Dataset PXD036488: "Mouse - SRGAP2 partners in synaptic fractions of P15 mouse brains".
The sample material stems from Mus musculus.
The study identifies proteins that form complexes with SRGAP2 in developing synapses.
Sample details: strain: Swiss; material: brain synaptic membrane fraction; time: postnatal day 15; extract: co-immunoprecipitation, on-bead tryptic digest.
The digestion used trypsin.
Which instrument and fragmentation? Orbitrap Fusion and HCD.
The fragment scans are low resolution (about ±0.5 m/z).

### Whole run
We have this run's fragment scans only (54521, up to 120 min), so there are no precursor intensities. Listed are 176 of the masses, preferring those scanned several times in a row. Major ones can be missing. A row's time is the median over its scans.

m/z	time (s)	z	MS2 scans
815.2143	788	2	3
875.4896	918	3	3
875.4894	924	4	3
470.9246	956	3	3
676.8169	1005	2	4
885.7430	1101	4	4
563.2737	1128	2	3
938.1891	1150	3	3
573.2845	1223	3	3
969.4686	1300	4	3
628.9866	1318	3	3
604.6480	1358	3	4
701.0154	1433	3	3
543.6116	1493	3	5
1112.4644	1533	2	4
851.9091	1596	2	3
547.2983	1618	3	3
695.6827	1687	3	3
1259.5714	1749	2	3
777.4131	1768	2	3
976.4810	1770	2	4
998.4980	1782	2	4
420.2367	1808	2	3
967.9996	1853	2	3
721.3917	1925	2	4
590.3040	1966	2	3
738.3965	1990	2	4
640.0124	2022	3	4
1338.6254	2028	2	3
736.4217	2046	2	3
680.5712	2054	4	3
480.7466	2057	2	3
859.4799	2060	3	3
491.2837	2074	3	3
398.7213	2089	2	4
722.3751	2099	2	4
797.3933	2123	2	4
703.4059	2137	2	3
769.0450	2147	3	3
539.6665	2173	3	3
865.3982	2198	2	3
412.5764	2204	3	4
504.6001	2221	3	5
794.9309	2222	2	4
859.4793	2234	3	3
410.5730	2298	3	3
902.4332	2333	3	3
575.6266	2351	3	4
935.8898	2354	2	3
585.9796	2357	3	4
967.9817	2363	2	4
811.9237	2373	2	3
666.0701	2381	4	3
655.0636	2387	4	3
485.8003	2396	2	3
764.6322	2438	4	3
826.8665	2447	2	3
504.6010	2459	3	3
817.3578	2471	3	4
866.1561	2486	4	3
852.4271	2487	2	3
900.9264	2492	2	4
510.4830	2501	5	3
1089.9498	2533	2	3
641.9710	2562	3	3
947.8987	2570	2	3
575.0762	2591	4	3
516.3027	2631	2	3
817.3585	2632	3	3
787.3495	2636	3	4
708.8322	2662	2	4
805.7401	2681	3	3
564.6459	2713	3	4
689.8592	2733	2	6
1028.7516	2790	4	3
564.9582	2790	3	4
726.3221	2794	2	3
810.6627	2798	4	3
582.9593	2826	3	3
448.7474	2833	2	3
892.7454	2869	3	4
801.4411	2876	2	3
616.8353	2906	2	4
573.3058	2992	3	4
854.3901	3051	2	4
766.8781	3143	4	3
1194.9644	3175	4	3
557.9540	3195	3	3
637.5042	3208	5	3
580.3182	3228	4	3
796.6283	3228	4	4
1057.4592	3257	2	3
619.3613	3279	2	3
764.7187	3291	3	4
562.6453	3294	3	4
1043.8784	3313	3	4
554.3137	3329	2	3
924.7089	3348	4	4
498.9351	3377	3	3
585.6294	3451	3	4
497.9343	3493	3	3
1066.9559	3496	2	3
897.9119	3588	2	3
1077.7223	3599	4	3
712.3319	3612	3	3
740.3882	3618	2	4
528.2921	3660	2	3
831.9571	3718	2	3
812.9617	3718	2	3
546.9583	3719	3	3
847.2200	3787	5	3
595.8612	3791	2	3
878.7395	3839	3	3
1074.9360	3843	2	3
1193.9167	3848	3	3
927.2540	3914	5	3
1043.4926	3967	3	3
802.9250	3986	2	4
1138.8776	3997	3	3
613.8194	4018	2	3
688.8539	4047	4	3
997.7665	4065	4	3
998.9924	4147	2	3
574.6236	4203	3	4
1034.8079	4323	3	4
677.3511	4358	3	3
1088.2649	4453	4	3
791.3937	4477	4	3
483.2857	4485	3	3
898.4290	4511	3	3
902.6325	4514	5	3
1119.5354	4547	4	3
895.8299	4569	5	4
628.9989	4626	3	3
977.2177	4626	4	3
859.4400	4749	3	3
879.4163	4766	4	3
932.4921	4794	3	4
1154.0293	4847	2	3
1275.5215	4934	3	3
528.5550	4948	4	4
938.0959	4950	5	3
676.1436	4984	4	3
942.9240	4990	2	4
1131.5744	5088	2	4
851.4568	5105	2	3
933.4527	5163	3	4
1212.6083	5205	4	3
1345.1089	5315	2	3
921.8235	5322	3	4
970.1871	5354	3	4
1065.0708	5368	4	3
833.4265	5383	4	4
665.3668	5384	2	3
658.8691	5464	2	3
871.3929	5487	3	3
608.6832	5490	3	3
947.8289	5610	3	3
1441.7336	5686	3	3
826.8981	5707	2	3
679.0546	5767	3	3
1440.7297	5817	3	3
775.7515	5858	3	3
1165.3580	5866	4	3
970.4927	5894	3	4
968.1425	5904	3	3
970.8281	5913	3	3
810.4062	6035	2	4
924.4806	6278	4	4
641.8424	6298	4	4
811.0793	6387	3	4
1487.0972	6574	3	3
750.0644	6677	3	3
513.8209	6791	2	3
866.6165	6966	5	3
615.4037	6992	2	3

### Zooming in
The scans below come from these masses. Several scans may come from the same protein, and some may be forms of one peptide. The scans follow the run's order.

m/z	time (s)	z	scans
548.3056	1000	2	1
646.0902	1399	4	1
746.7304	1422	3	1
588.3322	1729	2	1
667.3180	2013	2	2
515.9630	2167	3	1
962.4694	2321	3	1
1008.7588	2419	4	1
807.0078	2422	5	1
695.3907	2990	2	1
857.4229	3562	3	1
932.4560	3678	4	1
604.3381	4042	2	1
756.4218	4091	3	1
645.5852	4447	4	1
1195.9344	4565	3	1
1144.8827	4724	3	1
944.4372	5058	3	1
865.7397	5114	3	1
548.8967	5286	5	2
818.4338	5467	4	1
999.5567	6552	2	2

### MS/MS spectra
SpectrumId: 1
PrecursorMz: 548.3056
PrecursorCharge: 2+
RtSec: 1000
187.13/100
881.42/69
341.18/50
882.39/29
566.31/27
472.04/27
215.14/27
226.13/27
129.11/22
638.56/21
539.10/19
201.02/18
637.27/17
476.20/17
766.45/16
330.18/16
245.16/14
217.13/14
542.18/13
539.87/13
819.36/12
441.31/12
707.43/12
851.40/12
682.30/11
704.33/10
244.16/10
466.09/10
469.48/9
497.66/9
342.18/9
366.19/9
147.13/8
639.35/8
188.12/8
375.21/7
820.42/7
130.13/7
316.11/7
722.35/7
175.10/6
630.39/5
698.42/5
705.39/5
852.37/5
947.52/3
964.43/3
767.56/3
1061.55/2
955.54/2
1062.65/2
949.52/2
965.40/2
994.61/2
Assignment: TLDEAPKPPK, almost certain
Source protein: Misshapen-like kinase 1 (Mink1, Q9JM52)
Peaks accounted for:
129.11,y1-H2O
147.13,y1
187.13,a2
215.14,b2
226.13,y2-H2O
244.16,y2
330.18,b3
341.18,y3
441.31,y8^2 or b4-H2O
497.66,y9^2
539.10,prec-H2O^2
566.31,y5
637.27,y6
766.45,y7
767.56,y7 13C
881.42,y8
882.39,y8 13C
949.52,b9
994.61,y9

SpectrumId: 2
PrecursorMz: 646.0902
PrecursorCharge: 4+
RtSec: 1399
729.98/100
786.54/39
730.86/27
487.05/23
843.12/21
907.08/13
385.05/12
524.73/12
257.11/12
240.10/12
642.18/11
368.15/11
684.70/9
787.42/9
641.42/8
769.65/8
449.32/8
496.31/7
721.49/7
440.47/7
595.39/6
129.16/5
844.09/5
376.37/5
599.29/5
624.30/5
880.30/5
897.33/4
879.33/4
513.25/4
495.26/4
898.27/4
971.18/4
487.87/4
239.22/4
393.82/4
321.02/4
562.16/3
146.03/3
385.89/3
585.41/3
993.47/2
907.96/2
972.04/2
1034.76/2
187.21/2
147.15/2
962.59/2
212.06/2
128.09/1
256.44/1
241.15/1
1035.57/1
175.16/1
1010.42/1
Assignment: QQQQQQQILPGDRKPLYHYGR, almost certain
Source protein: Misshapen-like kinase 1 (Mink1, Q9JM52)
Peaks accounted for:
175.16,y1
239.22,b2-H2O
240.10,b2-NH3
257.11,b2
368.15,b3-NH3
385.05,b3
385.89,b3 13C
487.05,y12^3
495.26,b4-H2O
496.31,b4-NH3
513.25,b4
524.73,y13^3
595.39,y9^2
624.30,b5-NH3
641.42,b5
729.98,y12^2 or b18^3
786.54,y13^2
843.12,y14^2
897.33,b7
907.08,y15^2
971.18,y16^2
993.47,b8-NH3

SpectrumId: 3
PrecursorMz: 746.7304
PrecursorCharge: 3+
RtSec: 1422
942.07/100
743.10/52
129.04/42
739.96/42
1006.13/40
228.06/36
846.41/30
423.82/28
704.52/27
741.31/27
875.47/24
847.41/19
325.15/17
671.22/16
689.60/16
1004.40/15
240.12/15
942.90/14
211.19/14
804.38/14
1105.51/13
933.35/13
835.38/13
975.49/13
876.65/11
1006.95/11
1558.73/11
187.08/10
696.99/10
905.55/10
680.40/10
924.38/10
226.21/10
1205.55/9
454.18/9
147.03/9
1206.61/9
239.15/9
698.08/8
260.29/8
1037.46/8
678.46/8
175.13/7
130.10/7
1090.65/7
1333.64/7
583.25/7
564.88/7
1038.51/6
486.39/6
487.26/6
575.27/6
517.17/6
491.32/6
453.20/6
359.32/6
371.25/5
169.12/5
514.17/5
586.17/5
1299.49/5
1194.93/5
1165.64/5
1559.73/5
Assignment: VQKPVQPKQDDEPPSSAFIK, almost certain
Source protein: Small ribosomal subunit protein uS15m (Mrps15, Q9DC71)
Peaks accounted for:
129.04,y1-H2O
147.03,y1
211.19,b2-NH3
228.06,b2
260.29,y2
423.82,y8^2
453.20,b4
517.17,b9^2
575.27,b10^2
671.22,y18^3
680.40,b6
696.99,b12^2
835.38,y15-NH3^2 or y15-H2O^2
846.41,y8
847.41,y8 13C
905.55,b8
942.07,y17^2
975.49,y9
1006.13,y18^2
1037.46,b19-H2O^2
1090.65,y10
1205.55,y11
1333.64,y12
1558.73,y14
1559.73,y14 13C

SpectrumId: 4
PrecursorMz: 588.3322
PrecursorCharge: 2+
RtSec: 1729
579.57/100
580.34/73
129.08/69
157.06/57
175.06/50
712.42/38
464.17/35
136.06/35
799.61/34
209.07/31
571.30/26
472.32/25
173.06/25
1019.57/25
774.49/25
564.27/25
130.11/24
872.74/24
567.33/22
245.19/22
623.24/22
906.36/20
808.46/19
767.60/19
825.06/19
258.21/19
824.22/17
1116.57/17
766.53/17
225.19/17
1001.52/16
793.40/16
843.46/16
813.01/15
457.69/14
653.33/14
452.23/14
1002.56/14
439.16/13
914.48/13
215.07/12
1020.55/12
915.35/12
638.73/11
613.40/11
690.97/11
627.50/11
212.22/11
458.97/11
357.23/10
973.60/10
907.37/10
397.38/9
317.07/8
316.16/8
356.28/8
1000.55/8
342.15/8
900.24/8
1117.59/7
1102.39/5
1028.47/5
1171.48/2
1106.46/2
Assignment: RILSLEMASR, almost certain
Source protein: Small ribosomal subunit protein uS15m (Mrps15, Q9DC71)
Peaks accounted for:
129.08,a1
157.06,y1-H2O
175.06,y1
316.16,y3-NH3
397.38,y7^2
452.23,b4-H2O
464.17,y4
579.57,prec-H2O^2
712.42,b6
793.40,y7
843.46,b7
906.36,y8
907.37,y8 13C
914.48,b8
1001.52,b9
1019.57,y9
1020.55,y9 13C

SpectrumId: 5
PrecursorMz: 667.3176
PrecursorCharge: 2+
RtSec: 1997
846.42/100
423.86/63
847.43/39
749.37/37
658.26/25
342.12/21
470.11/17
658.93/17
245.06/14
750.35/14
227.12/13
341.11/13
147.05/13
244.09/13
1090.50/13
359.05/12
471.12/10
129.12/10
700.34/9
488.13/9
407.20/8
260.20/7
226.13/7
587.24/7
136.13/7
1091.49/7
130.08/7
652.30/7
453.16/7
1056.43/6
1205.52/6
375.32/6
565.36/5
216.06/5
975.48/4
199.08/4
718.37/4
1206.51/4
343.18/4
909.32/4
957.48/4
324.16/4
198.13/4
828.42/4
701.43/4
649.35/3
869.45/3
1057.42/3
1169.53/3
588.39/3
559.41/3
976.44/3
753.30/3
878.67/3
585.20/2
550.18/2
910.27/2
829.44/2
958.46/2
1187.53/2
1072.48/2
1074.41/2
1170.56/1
Relative to scan 3, this peptide measures about 904.55 Da lighter. The peaks in common include scan 3's y1, y2, y8, y8^2, y9, y10 and y11.
Assignment: QDDEPPSSAFIK, almost certain
Source protein: Small ribosomal subunit protein uS15m (Mrps15, Q9DC71)
Peaks accounted for:
129.12,y1-H2O
147.05,y1
216.06,a2
226.13,b2-H2O
227.12,b2-NH3
244.09,b2
260.20,y2
341.11,b3-H2O
342.12,b3-NH3
359.05,b3
375.32,y7^2
407.20,y3
423.86,y8^2
470.11,b4-H2O
488.13,b4
565.36,y5
585.20,b5
652.30,y6
658.26,prec-H2O^2
749.37,y7
750.35,y7 13C
828.42,y8-H2O
846.42,y8
847.43,y8 13C
909.32,b9-H2O
957.48,y9-H2O
975.48,y9
976.44,y9 13C
1056.43,b10-H2O
1072.48,y10-H2O
1074.41,b10
1090.50,y10
1091.49,y10 13C
1169.53,b11-H2O
1205.52,y11
1206.51,y11 13C

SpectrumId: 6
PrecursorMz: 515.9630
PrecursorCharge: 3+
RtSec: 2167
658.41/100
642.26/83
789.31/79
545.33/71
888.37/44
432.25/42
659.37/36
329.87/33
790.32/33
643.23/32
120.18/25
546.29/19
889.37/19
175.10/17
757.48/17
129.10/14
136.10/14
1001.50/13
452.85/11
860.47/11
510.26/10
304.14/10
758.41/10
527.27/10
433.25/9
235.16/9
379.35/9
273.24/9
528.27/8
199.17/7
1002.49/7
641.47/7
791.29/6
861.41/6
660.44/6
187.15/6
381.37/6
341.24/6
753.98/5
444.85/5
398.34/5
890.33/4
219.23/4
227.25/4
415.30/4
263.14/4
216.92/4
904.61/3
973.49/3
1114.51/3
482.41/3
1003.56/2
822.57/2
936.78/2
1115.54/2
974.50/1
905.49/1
Assignment: RAIGEDFVLLKER, almost certain
Source protein: Misshapen-like kinase 1 (Mink1, Q9JM52)
Peaks accounted for:
120.18,imm F
129.10,a1
175.10,y1
273.24,y4^2
304.14,y2
329.87,y5^2
341.24,b3
379.35,y6^2
398.34,b4
415.30,y3-NH3
432.25,y3
433.25,y3 13C
444.85,b8^2
452.85,y7^2
527.27,b5
545.33,y4
546.29,y4 13C
641.47,y5-NH3
642.26,b6
643.23,b6 13C
658.41,y5
659.37,y5 13C
757.48,y6
758.41,y6 13C
789.31,b7
790.32,b7 13C
860.47,a8
888.37,b8
889.37,b8 13C
904.61,y7
905.49,y7 13C
1001.50,b9
1002.49,b9 13C
1114.51,b10
1115.54,b10 13C

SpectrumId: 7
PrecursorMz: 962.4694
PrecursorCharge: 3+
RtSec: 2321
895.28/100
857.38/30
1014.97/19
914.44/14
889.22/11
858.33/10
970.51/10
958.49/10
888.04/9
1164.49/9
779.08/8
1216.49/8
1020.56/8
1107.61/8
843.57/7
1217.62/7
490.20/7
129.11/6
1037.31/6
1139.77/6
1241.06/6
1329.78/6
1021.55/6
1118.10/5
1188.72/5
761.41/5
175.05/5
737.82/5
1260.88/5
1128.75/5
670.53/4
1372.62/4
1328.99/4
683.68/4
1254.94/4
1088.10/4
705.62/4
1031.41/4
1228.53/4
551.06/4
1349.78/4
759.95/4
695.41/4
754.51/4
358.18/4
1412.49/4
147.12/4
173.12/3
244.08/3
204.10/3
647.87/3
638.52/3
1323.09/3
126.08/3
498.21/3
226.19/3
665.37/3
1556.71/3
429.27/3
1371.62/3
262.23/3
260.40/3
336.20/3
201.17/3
Assignment: SDPGWERSDSVLPASHGHLPQAGSLER, highly likely
Source protein: Misshapen-like kinase 1 (Mink1, Q9JM52)
Peaks accounted for:
429.27,y8^2
665.37,b12^2
779.08,y15^2
857.38,y8
858.33,y8 13C
895.28,y25^3
958.49,b18^2
970.51,y9
1014.97,b19^2
1020.56,y20-H2O^2
1164.49,y11
1216.49,b11
1217.62,b11 13C
1371.62,y13-NH3
1556.71,y15

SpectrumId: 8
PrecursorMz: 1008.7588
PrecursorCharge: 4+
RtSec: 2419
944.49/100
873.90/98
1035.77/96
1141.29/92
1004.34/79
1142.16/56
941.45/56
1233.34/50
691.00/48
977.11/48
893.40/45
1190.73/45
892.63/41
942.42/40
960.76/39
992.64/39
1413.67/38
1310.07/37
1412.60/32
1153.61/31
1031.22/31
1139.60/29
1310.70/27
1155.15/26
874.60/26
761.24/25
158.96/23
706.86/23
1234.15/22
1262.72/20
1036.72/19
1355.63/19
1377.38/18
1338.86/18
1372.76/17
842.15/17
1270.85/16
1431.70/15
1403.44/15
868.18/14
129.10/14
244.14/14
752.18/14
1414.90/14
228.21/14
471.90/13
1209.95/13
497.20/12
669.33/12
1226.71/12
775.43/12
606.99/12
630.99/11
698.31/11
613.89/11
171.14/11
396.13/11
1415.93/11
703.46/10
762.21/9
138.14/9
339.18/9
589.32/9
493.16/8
Assignment: GAVIRQNSDPTSEGPGPSPNPPSWVRPDNEAPPKVPQR picked at isotope +1, highly likely
Source protein: Misshapen-like kinase 1 (Mink1, Q9JM52)
Peaks accounted for:
129.10,b2
158.96,imm W
228.21,b3
497.20,b5
613.89,b12^2
706.86,b14^2
761.24,y20^3
873.90,y24^3
874.60,y8-H2O
892.63,y8
941.45,b9
942.42,b9 13C
1031.22,y29^3
1035.77,y18^2
1139.60,b11
1141.29,y20^2
1226.71,b12
1233.34,y22^2
1310.07,y24^2
1338.86,y25^2
1355.63,b13
1403.44,y26^2
1412.60,b14

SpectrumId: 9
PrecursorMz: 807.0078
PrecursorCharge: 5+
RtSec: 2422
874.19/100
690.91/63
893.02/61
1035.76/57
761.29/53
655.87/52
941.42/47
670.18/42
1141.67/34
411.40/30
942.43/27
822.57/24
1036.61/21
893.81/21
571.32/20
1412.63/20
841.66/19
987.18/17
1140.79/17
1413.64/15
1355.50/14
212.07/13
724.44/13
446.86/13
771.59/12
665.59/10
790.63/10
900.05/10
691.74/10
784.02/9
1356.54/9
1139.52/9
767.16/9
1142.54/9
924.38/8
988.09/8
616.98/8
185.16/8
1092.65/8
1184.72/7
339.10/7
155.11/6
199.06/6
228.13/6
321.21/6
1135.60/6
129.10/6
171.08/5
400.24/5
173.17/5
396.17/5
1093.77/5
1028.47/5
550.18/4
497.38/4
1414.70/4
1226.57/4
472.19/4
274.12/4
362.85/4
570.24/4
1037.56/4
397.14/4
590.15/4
Assignment: GAVIRQNSDPTSEGPGPSPNPPSWVRPDNEAPPKVPQR, almost certain
Source protein: Misshapen-like kinase 1 (Mink1, Q9JM52)
Peaks accounted for:
129.10,b2
171.08,b4^2
228.13,b3
362.85,y6^2
400.24,y3
411.40,y7^2
446.86,y8^2
497.38,b5
570.24,b11^2
724.44,y6
761.29,y20^3
784.02,b16^2
822.57,y22^3
841.66,y23^3
874.19,y24^3
893.02,y25^3
924.38,b19^2 or b9-NH3
941.42,b9
942.43,b9 13C
987.18,y17^2
1035.76,y18^2
1092.65,y19^2
1135.60,y10
1139.52,b11
1184.72,y21^2
1226.57,b12
1355.50,b13
1356.54,b13 13C
1412.63,b14
1413.64,b14 13C

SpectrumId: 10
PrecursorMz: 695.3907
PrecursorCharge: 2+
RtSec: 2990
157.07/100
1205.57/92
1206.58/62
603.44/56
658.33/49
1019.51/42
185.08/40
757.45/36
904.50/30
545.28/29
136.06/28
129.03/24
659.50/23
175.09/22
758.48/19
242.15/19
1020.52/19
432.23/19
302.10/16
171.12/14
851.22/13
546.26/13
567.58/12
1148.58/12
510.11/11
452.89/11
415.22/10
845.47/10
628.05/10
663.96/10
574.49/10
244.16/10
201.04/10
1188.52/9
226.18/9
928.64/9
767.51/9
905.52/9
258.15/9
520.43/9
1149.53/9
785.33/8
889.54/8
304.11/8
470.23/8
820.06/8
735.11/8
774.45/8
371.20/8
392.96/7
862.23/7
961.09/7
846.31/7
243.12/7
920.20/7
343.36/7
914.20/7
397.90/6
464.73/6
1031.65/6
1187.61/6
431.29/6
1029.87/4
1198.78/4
Relative to scan 6, the neutral mass is about 156.10 Da lighter. Shared peaks include that scan's y1, y2, y3, y4, y5, y6, y7 and y7^2. Shifted by that mass: that scan's b3 to 185.08 (b2 here), b4 to 242.15 (b3 here), b5 to 371.20 (b4 here), b9 to 845.47 (b8 here).
Assignment: AIGEDFVLLKER, almost certain
Source protein: Misshapen-like kinase 1 (Mink1, Q9JM52)
Peaks accounted for:
157.07,a2 or y1-H2O
175.09,y1
185.08,b2
242.15,b3
304.11,y2
371.20,b4
415.22,y3-NH3
432.23,y3
452.89,y7^2
545.28,y4
546.26,y4 13C
603.44,y10^2
658.33,y5
659.50,y5 13C
757.45,y6
758.48,y6 13C
845.47,b8
846.31,b8 13C
904.50,y7
905.52,y7 13C
1019.51,y8
1020.52,y8 13C
1148.58,y9
1149.53,y9 13C
1205.57,y10
1206.58,y10 13C

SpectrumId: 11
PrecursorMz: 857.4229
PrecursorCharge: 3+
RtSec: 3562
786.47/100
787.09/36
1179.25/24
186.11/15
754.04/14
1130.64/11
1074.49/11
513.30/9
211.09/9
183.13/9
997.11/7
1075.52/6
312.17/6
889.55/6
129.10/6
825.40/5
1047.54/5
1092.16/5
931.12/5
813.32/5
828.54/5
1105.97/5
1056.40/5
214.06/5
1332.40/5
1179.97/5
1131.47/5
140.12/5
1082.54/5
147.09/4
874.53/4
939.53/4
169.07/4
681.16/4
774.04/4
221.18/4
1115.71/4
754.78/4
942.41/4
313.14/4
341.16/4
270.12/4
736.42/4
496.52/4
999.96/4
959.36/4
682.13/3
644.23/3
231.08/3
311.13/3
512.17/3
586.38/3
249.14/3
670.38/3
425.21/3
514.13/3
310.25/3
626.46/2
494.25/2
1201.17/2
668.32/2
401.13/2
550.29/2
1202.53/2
Assignment: NVPPGLDEYNPFSDSRTPPPGSVK, highly likely
Source protein: Secretory carrier-associated membrane protein 1 (Scamp1, Q8K021)
Peaks accounted for:
129.10,y1-H2O
147.09,y1
186.11,a2
214.06,b2
311.13,b3
513.30,y10^2
736.42,y14^2
754.04,y21^3
786.47,y22^3
939.53,y17^2
997.11,y18^2
1130.64,y21^2
1179.25,y22^2

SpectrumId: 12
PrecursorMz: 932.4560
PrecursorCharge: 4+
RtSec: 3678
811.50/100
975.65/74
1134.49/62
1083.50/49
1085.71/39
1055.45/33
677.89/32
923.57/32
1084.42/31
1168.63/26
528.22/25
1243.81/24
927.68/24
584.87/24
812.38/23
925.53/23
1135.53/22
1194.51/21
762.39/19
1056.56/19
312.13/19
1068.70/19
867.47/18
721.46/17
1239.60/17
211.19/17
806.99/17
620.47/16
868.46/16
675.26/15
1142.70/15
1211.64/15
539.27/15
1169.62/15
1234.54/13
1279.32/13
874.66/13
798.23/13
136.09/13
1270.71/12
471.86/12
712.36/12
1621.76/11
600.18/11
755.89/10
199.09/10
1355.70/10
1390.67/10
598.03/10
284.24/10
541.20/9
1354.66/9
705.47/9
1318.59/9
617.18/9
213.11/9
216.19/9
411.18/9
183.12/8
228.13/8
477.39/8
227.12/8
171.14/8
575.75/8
Assignment: TPEEERSLLLADSNGYTNLPDVVQPSHSPTENSK picked at isotope +2, almost certain
Source protein: Misshapen-like kinase 1 (Mink1, Q9JM52)
Peaks accounted for:
136.09,imm Y
171.14,a2
199.09,b2
216.19,y2-H2O
471.86,b8^2
528.22,b9^2
575.75,b10-H2O^2
584.87,b10^2
617.18,y17^3
620.47,b11^2
675.26,y6
677.89,b12^2
721.46,b13^2
762.39,y7
806.99,b15^2
811.50,y15^2
927.68,prec-H2O^4
975.65,y18^2
1055.45,b9
1056.56,b9 13C
1083.50,y10
1084.42,y10 13C
1085.71,y20^2
1142.70,y21^2
1168.63,b10
1169.62,b10 13C
1194.51,y11-NH3
1211.64,y11 or a11
1234.54,y23-H2O^2
1239.60,b11
1243.81,y23^2
1279.32,y24^2
1354.66,b12
1355.70,b12 13C
1621.76,y15

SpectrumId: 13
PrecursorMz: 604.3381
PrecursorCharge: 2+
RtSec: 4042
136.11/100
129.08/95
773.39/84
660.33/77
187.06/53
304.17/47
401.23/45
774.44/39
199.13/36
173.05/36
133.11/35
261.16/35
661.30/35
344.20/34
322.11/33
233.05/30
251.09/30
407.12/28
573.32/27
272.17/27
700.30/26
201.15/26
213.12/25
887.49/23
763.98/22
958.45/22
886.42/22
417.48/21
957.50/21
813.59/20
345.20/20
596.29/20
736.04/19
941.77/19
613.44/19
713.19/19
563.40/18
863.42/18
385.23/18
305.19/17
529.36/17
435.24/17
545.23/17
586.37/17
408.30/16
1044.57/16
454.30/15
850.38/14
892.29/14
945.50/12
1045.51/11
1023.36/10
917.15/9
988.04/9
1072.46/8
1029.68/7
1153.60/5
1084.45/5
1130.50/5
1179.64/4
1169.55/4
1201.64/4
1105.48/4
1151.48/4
Assignment: YSALLSGDLRI, almost certain
Source protein: Long-chain fatty acid transport protein 3 (Slc27a3, O88561)
Peaks accounted for:
233.05,b2-H2O
251.09,b2
304.17,b3-H2O
322.11,b3
401.23,y3
407.12,a4
435.24,b4
573.32,y5
660.33,y6
661.30,y6 13C
773.39,y7
774.44,y7 13C
886.42,y8
957.50,y9
1044.57,y10
1045.51,y10 13C

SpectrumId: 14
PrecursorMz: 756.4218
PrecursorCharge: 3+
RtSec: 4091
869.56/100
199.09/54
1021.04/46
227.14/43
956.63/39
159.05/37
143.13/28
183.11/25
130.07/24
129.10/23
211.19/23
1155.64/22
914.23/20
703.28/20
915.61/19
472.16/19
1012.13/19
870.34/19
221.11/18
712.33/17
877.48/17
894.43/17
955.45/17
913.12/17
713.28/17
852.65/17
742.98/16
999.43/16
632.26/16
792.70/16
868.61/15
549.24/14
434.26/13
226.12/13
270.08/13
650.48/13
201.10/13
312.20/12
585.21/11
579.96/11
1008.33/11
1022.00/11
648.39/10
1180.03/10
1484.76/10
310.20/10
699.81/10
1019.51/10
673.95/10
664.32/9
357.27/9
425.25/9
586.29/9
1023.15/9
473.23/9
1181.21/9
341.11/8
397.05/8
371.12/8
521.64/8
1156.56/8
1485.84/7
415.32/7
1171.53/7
Assignment: ILESSPGVTEVSIIEKLPAER, almost certain
Source protein: Tubulin polyglutamylase complex subunit 2 (Tpgs2, Q66JT5)
Peaks accounted for:
199.09,a2
227.14,b2
357.27,y6^2
415.32,a4
425.25,b4-H2O
472.16,y4
579.96,y16^3
585.21,y5
742.98,y13^2
792.70,y14^2
869.56,y16^2
913.12,y17^2
955.45,y8
956.63,y18^2
1012.13,y19-H2O^2
1021.04,y19^2
1155.64,y10
1156.56,y10 13C
1171.53,a12
1484.76,y13
1485.84,y13 13C

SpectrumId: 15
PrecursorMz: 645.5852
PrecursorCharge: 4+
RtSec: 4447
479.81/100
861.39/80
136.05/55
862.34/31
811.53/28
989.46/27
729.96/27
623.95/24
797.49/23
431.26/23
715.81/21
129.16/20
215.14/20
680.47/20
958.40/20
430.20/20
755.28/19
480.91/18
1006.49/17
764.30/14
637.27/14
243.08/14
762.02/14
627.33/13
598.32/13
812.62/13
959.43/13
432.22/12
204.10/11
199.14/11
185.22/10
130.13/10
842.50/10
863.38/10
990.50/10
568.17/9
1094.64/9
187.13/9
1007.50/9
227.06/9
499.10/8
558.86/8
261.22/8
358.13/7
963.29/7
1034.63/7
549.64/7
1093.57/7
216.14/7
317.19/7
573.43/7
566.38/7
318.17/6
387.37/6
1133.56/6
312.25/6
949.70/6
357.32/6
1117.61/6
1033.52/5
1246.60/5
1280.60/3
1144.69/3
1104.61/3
Assignment: RLGSLADEFKELVYPPGYNPEGK, almost certain
Source protein: X-ray repair cross-complementing protein 6 (Xrcc6, P23475)
Peaks accounted for:
129.16,a1 or y1-H2O
136.05,imm Y
187.13,y2-NH3
204.10,y2
357.32,b7^2
430.20,y4
431.26,y8^2
479.81,y9^2
598.32,b6
623.95,b11^2
680.47,b12^2
729.96,b13^2
764.30,y7
811.53,b14^2
842.50,b8
861.39,y8
862.34,y8 13C
958.40,y9
959.43,y9 13C
989.46,b9
990.50,b9 13C
1117.61,b10
1246.60,b11

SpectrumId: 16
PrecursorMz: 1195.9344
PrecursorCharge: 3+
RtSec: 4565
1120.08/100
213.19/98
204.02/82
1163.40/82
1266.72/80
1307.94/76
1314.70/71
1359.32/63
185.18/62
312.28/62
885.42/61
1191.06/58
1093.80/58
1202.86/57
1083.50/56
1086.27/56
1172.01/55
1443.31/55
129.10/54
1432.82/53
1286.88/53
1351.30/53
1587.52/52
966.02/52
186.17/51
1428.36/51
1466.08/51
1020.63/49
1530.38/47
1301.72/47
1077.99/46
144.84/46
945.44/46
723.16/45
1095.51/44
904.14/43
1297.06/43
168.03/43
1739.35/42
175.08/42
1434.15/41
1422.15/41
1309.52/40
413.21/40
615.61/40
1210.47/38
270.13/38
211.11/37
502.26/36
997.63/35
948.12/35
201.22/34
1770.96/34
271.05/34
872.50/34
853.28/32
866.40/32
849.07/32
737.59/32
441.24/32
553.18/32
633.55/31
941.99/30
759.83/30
Assignment: VLVTNGANVNAQSQNGFTPLYMAAQENHLEVVR picked at isotope +1, about even; alternatively VLVTNGANVNAQSQN(deam)GFTPLYMAAQENHLEVVR, less likely; alternatively VLVTN(deam)GANVNAQSQNGFTPLYMAAQENHLEVVR, less likely; alternatively VLVTNGANVNAQSQNGFTPLYMAAQ(deam)ENHLEVVR, less likely
Source protein: 480-kDa ankyrinG (Ank3, W6PPR4), if the peptide is right
Fragments explained for the leading candidate:
175.08,y1
185.18,a2
213.19,b2
312.28,b3
413.21,b4
502.26,y4
615.61,y5
633.55,y11^2
849.07,b17-H2O^2
866.40,y7
948.12,b19-H2O^2
1095.51,y19^2 or b21^2
1202.86,y21^2
1266.72,y22^2
1286.88,b25-H2O^2
1359.32,y24^2
1466.08,y26^2

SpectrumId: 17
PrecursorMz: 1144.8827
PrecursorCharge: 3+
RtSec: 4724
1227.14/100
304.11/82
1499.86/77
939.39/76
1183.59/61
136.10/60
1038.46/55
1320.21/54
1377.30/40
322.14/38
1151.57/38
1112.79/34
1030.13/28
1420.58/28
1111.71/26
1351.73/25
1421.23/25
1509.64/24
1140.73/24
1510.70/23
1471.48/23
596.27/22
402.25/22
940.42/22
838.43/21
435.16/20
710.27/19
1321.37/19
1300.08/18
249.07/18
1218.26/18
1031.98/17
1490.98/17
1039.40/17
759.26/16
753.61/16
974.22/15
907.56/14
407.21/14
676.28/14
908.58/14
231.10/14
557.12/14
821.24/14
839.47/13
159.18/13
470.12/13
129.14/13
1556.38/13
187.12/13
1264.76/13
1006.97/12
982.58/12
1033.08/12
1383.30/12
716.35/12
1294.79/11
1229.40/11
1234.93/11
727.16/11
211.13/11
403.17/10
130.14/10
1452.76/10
Assignment: ASYIGTSNWSGSYFTETAGTSLLVTQNGHGGLR, almost certain
Source protein: 5'-3' exonuclease PLD3 (Pld3, O35405)
Peaks accounted for:
136.10,imm Y
304.11,b3-H2O
322.14,b3
402.25,y4
407.21,a4
435.16,b4
470.12,y9^2
596.27,y6
676.28,y13^2
710.27,y7
838.43,y8
839.47,y8 13C
939.39,y9
940.42,y9 13C
1030.13,y20^2
1038.46,y10
1039.40,y10 13C
1111.71,y21^2
1151.57,y11
1183.59,y23^2
1218.26,y24-H2O^2
1227.14,y24^2
1264.76,y12
1320.21,y25^2
1351.73,y13
1377.30,y26^2
1420.58,y27^2
1452.76,y14
1471.48,y28^2
1499.86,y29^2
1509.64,y15
1510.70,y15 13C
1556.38,y30^2

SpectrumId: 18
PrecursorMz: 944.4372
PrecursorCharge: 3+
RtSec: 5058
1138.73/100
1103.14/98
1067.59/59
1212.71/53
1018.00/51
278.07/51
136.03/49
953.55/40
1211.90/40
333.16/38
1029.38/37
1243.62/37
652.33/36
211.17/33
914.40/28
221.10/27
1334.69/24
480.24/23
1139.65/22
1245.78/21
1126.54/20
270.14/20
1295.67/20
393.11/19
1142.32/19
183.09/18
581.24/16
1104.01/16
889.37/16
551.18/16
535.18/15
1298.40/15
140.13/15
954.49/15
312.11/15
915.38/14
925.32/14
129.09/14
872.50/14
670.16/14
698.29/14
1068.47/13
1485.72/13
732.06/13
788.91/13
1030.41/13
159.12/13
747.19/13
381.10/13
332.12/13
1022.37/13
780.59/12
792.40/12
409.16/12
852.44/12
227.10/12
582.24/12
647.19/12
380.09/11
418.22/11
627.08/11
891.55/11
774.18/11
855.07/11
Assignment: YGGMFAAVEGAYENKTIDFDAYSVGR, almost certain
Source protein: Dihydropyrimidinase-related protein 1 (Crmp1, Q6P1J1)
Peaks accounted for:
136.03,imm Y
221.10,b2
278.07,b3
381.10,a4
409.16,b4
418.22,y4
581.24,y5
627.08,b6
652.33,y6
698.29,b7
889.37,y15^2
914.40,y8
915.38,y8 13C
925.32,y16^2
953.55,y17^2
1018.00,y18^2
1029.38,y9
1030.41,y9 13C
1067.59,y19^2
1103.14,y20^2
1138.73,y21^2
1211.90,y22^2
1243.62,y11
1334.69,y25^2
1485.72,y13

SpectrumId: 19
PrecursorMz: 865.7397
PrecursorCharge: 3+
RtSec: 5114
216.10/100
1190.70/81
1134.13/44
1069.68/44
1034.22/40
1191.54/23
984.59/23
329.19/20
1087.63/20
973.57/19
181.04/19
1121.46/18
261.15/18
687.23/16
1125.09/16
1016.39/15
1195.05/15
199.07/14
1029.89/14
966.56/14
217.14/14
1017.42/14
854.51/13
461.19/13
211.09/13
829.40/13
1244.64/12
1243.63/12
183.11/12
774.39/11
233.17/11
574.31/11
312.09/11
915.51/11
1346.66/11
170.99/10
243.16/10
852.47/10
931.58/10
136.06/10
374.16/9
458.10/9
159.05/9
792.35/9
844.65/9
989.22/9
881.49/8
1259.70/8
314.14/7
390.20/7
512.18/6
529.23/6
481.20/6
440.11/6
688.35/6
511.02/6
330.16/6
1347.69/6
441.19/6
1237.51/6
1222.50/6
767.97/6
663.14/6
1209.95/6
Assignment: SQLEAVFLRDWESPYSHDLDTS, almost certain
Source protein: 5'-3' exonuclease PLD3 (Pld3, O35405)
Peaks accounted for:
136.06,imm Y
159.05,imm W
199.07,b2-NH3
216.10,b2
312.09,b3-NH3
329.19,b3
440.11,b4-H2O
458.10,b4
512.18,b5-NH3
529.23,b5
687.23,y6
688.35,y6 13C
774.39,y7
854.51,y14^2
984.59,y16^2
1016.39,y9-H2O
1034.22,y17^2
1069.68,y18^2
1121.46,y10
1125.09,y19-H2O^2
1134.13,y19^2
1190.70,y20^2
1195.05,b20^2

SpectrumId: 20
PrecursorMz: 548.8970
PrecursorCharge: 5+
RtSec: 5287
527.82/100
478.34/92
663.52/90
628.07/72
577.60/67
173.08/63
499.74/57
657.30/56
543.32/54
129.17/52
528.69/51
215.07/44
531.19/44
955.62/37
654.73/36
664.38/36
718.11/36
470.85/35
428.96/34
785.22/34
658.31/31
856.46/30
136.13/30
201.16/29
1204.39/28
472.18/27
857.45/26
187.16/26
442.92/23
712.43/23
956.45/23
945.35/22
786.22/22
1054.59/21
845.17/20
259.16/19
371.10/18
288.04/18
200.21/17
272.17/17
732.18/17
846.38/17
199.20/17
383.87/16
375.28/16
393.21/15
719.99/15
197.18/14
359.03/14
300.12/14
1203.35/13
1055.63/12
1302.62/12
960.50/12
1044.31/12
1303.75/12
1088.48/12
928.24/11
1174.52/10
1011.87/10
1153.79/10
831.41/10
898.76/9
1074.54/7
Assignment: VDGDALMKDVEEIATVVVAKPRQEK, almost certain
Source protein: Protein LLP homolog (Llph, Q9D945)
Peaks accounted for:
187.16,a2
215.07,b2
259.16,y2-NH3
272.17,b3
393.21,y6^2
428.96,y7^2
442.92,y12^3
478.34,y8^2
527.82,y9^2
577.60,y10^2
628.07,y11^2
657.30,y5
658.31,y5 13C
663.52,y12^2
719.99,y13^2
856.46,y7
898.76,y16^2
945.35,b9
955.62,y8
956.45,y8 13C
1054.59,y9
1055.63,y9 13C
1153.79,y10
1302.62,b12
1303.75,b12 13C

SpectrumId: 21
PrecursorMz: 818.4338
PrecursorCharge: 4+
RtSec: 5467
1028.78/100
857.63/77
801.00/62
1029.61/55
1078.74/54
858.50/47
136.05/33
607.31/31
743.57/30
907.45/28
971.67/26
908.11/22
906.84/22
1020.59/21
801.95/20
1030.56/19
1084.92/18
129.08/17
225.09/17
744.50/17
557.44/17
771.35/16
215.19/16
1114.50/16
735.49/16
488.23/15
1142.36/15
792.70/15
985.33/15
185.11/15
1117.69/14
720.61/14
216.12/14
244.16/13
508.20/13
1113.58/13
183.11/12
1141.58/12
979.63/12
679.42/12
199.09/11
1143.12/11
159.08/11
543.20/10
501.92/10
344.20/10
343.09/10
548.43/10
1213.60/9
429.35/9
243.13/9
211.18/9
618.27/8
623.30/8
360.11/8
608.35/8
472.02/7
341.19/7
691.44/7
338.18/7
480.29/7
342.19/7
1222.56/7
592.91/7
Assignment: SHIGLVYSQQVNEVLDQLNSLNGRDLSIR picked at isotope +3, about even; alternatively SHIGLVYSQQVN(deam)EVLDQLNSLNGRDLSIR picked at isotope +2, less likely; alternatively SHIGLVYSQQVNEVLDQLNSLN(deam)GRDLSIR picked at isotope +2, less likely
Source protein: MAP kinase-activating death domain protein (Madd, Q80U28)
Fragments explained for the leading candidate:
136.05,imm Y
225.09,b2
338.18,b3
429.35,b8^2
480.29,a5
488.23,y4
508.20,b5
557.44,b10^2
607.31,b6
608.35,b6 13C
679.42,y12^2
743.57,y13^2
801.00,y14^2
857.63,y15^2
907.45,y16^2
971.67,y17^2
985.33,b9
1028.78,y18^2
1142.36,y20^2

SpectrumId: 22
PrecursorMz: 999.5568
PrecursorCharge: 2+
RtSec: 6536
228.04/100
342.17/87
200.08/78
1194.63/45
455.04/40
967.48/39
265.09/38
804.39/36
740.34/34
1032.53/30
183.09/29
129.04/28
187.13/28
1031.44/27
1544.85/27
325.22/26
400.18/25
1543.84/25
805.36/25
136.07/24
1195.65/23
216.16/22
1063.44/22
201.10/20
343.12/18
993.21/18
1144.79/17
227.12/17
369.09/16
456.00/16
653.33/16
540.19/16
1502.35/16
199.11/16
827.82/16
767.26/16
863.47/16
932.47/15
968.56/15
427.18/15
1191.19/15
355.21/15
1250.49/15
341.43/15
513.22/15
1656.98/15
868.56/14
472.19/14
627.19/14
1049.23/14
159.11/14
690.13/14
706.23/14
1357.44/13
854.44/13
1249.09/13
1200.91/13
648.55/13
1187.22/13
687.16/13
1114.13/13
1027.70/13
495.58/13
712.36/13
Assignment: NINIGDLNIKVPNLSQFV, almost certain
Source protein: AP-3 complex subunit sigma-2 (Ap3s2, Q8BSZ2)
Peaks accounted for:
200.08,a2
228.04,b2
265.09,y2
325.22,b3-NH3
342.17,b3
427.18,a4
455.04,b4
456.00,b4 13C
627.19,b6
712.36,a7
740.34,b7
804.39,y7
854.44,b8
967.48,b9
968.56,b9 13C
1031.44,y9
1194.63,b11
1195.65,b11 13C
1543.84,y14
1544.85,y14 13C
1656.98,y15

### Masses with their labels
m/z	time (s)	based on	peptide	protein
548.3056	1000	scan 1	TLDEAPKPPK	Mink1
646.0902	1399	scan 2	QQQQQQQILPGDRKPLYHYGR	Mink1
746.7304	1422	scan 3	VQKPVQPKQDDEPPSSAFIK	Mrps15
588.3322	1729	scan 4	RILSLEMASR	Mrps15
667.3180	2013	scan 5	QDDEPPSSAFIK	Mrps15
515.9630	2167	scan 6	RAIGEDFVLLKER	Mink1
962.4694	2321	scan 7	SDPGWERSDSVLPASHGHLPQAGSLER	Mink1
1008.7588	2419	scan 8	GAVIRQNSDPTSEGPGPSPNPPSWVRPDNEAPPKVPQR picked at isotope +1	Mink1
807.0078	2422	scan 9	GAVIRQNSDPTSEGPGPSPNPPSWVRPDNEAPPKVPQR	Mink1
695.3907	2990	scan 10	AIGEDFVLLKER	Mink1
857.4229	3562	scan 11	NVPPGLDEYNPFSDSRTPPPGSVK	Scamp1
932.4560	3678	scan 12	TPEEERSLLLADSNGYTNLPDVVQPSHSPTENSK picked at isotope +2	Mink1
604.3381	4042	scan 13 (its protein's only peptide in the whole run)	YSALLSGDLRI	Slc27a3 (rests on one peptide)
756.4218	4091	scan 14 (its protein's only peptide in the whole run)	ILESSPGVTEVSIIEKLPAER	Tpgs2 (rests on one peptide)
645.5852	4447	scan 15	RLGSLADEFKELVYPPGYNPEGK	Xrcc6
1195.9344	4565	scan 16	VLVTNGANVNAQSQNGFTPLYMAAQENHLEVVR picked at isotope +1 (only a guess)	Ank3, if the peptide is right
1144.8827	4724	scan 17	ASYIGTSNWSGSYFTETAGTSLLVTQNGHGGLR	Pld3
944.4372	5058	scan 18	YGGMFAAVEGAYENKTIDFDAYSVGR	Crmp1
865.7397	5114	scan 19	SQLEAVFLRDWESPYSHDLDTS	Pld3
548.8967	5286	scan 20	VDGDALMKDVEEIATVVVAKPRQEK	Llph
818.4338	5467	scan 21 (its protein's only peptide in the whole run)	SHIGLVYSQQVNEVLDQLNSLNGRDLSIR picked at isotope +3 (uncertain)	Madd (rests on one peptide)
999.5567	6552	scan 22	NINIGDLNIKVPNLSQFV	Ap3s2

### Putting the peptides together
- Scans 1, 2, 6, 7, 8, 9, 10 and 12: 7 peptides of Misshapen-like kinase 1 (Mink1, Q9JM52). These scans cover residues 491-511, 637-674, 706-732, 772-794 and 867-900 of its 1308 residues.
- Scans 3, 4 and 5: 3 peptides of Small ribosomal subunit protein uS15m (Mrps15, Q9DC71). These scans cover residues 55-74 and 92-101 of its 258 residues.
- Scans 17 and 19: 2 peptides of 5'-3' exonuclease PLD3 (Pld3, O35405). These scans cover residues 423-477 of its 488 residues.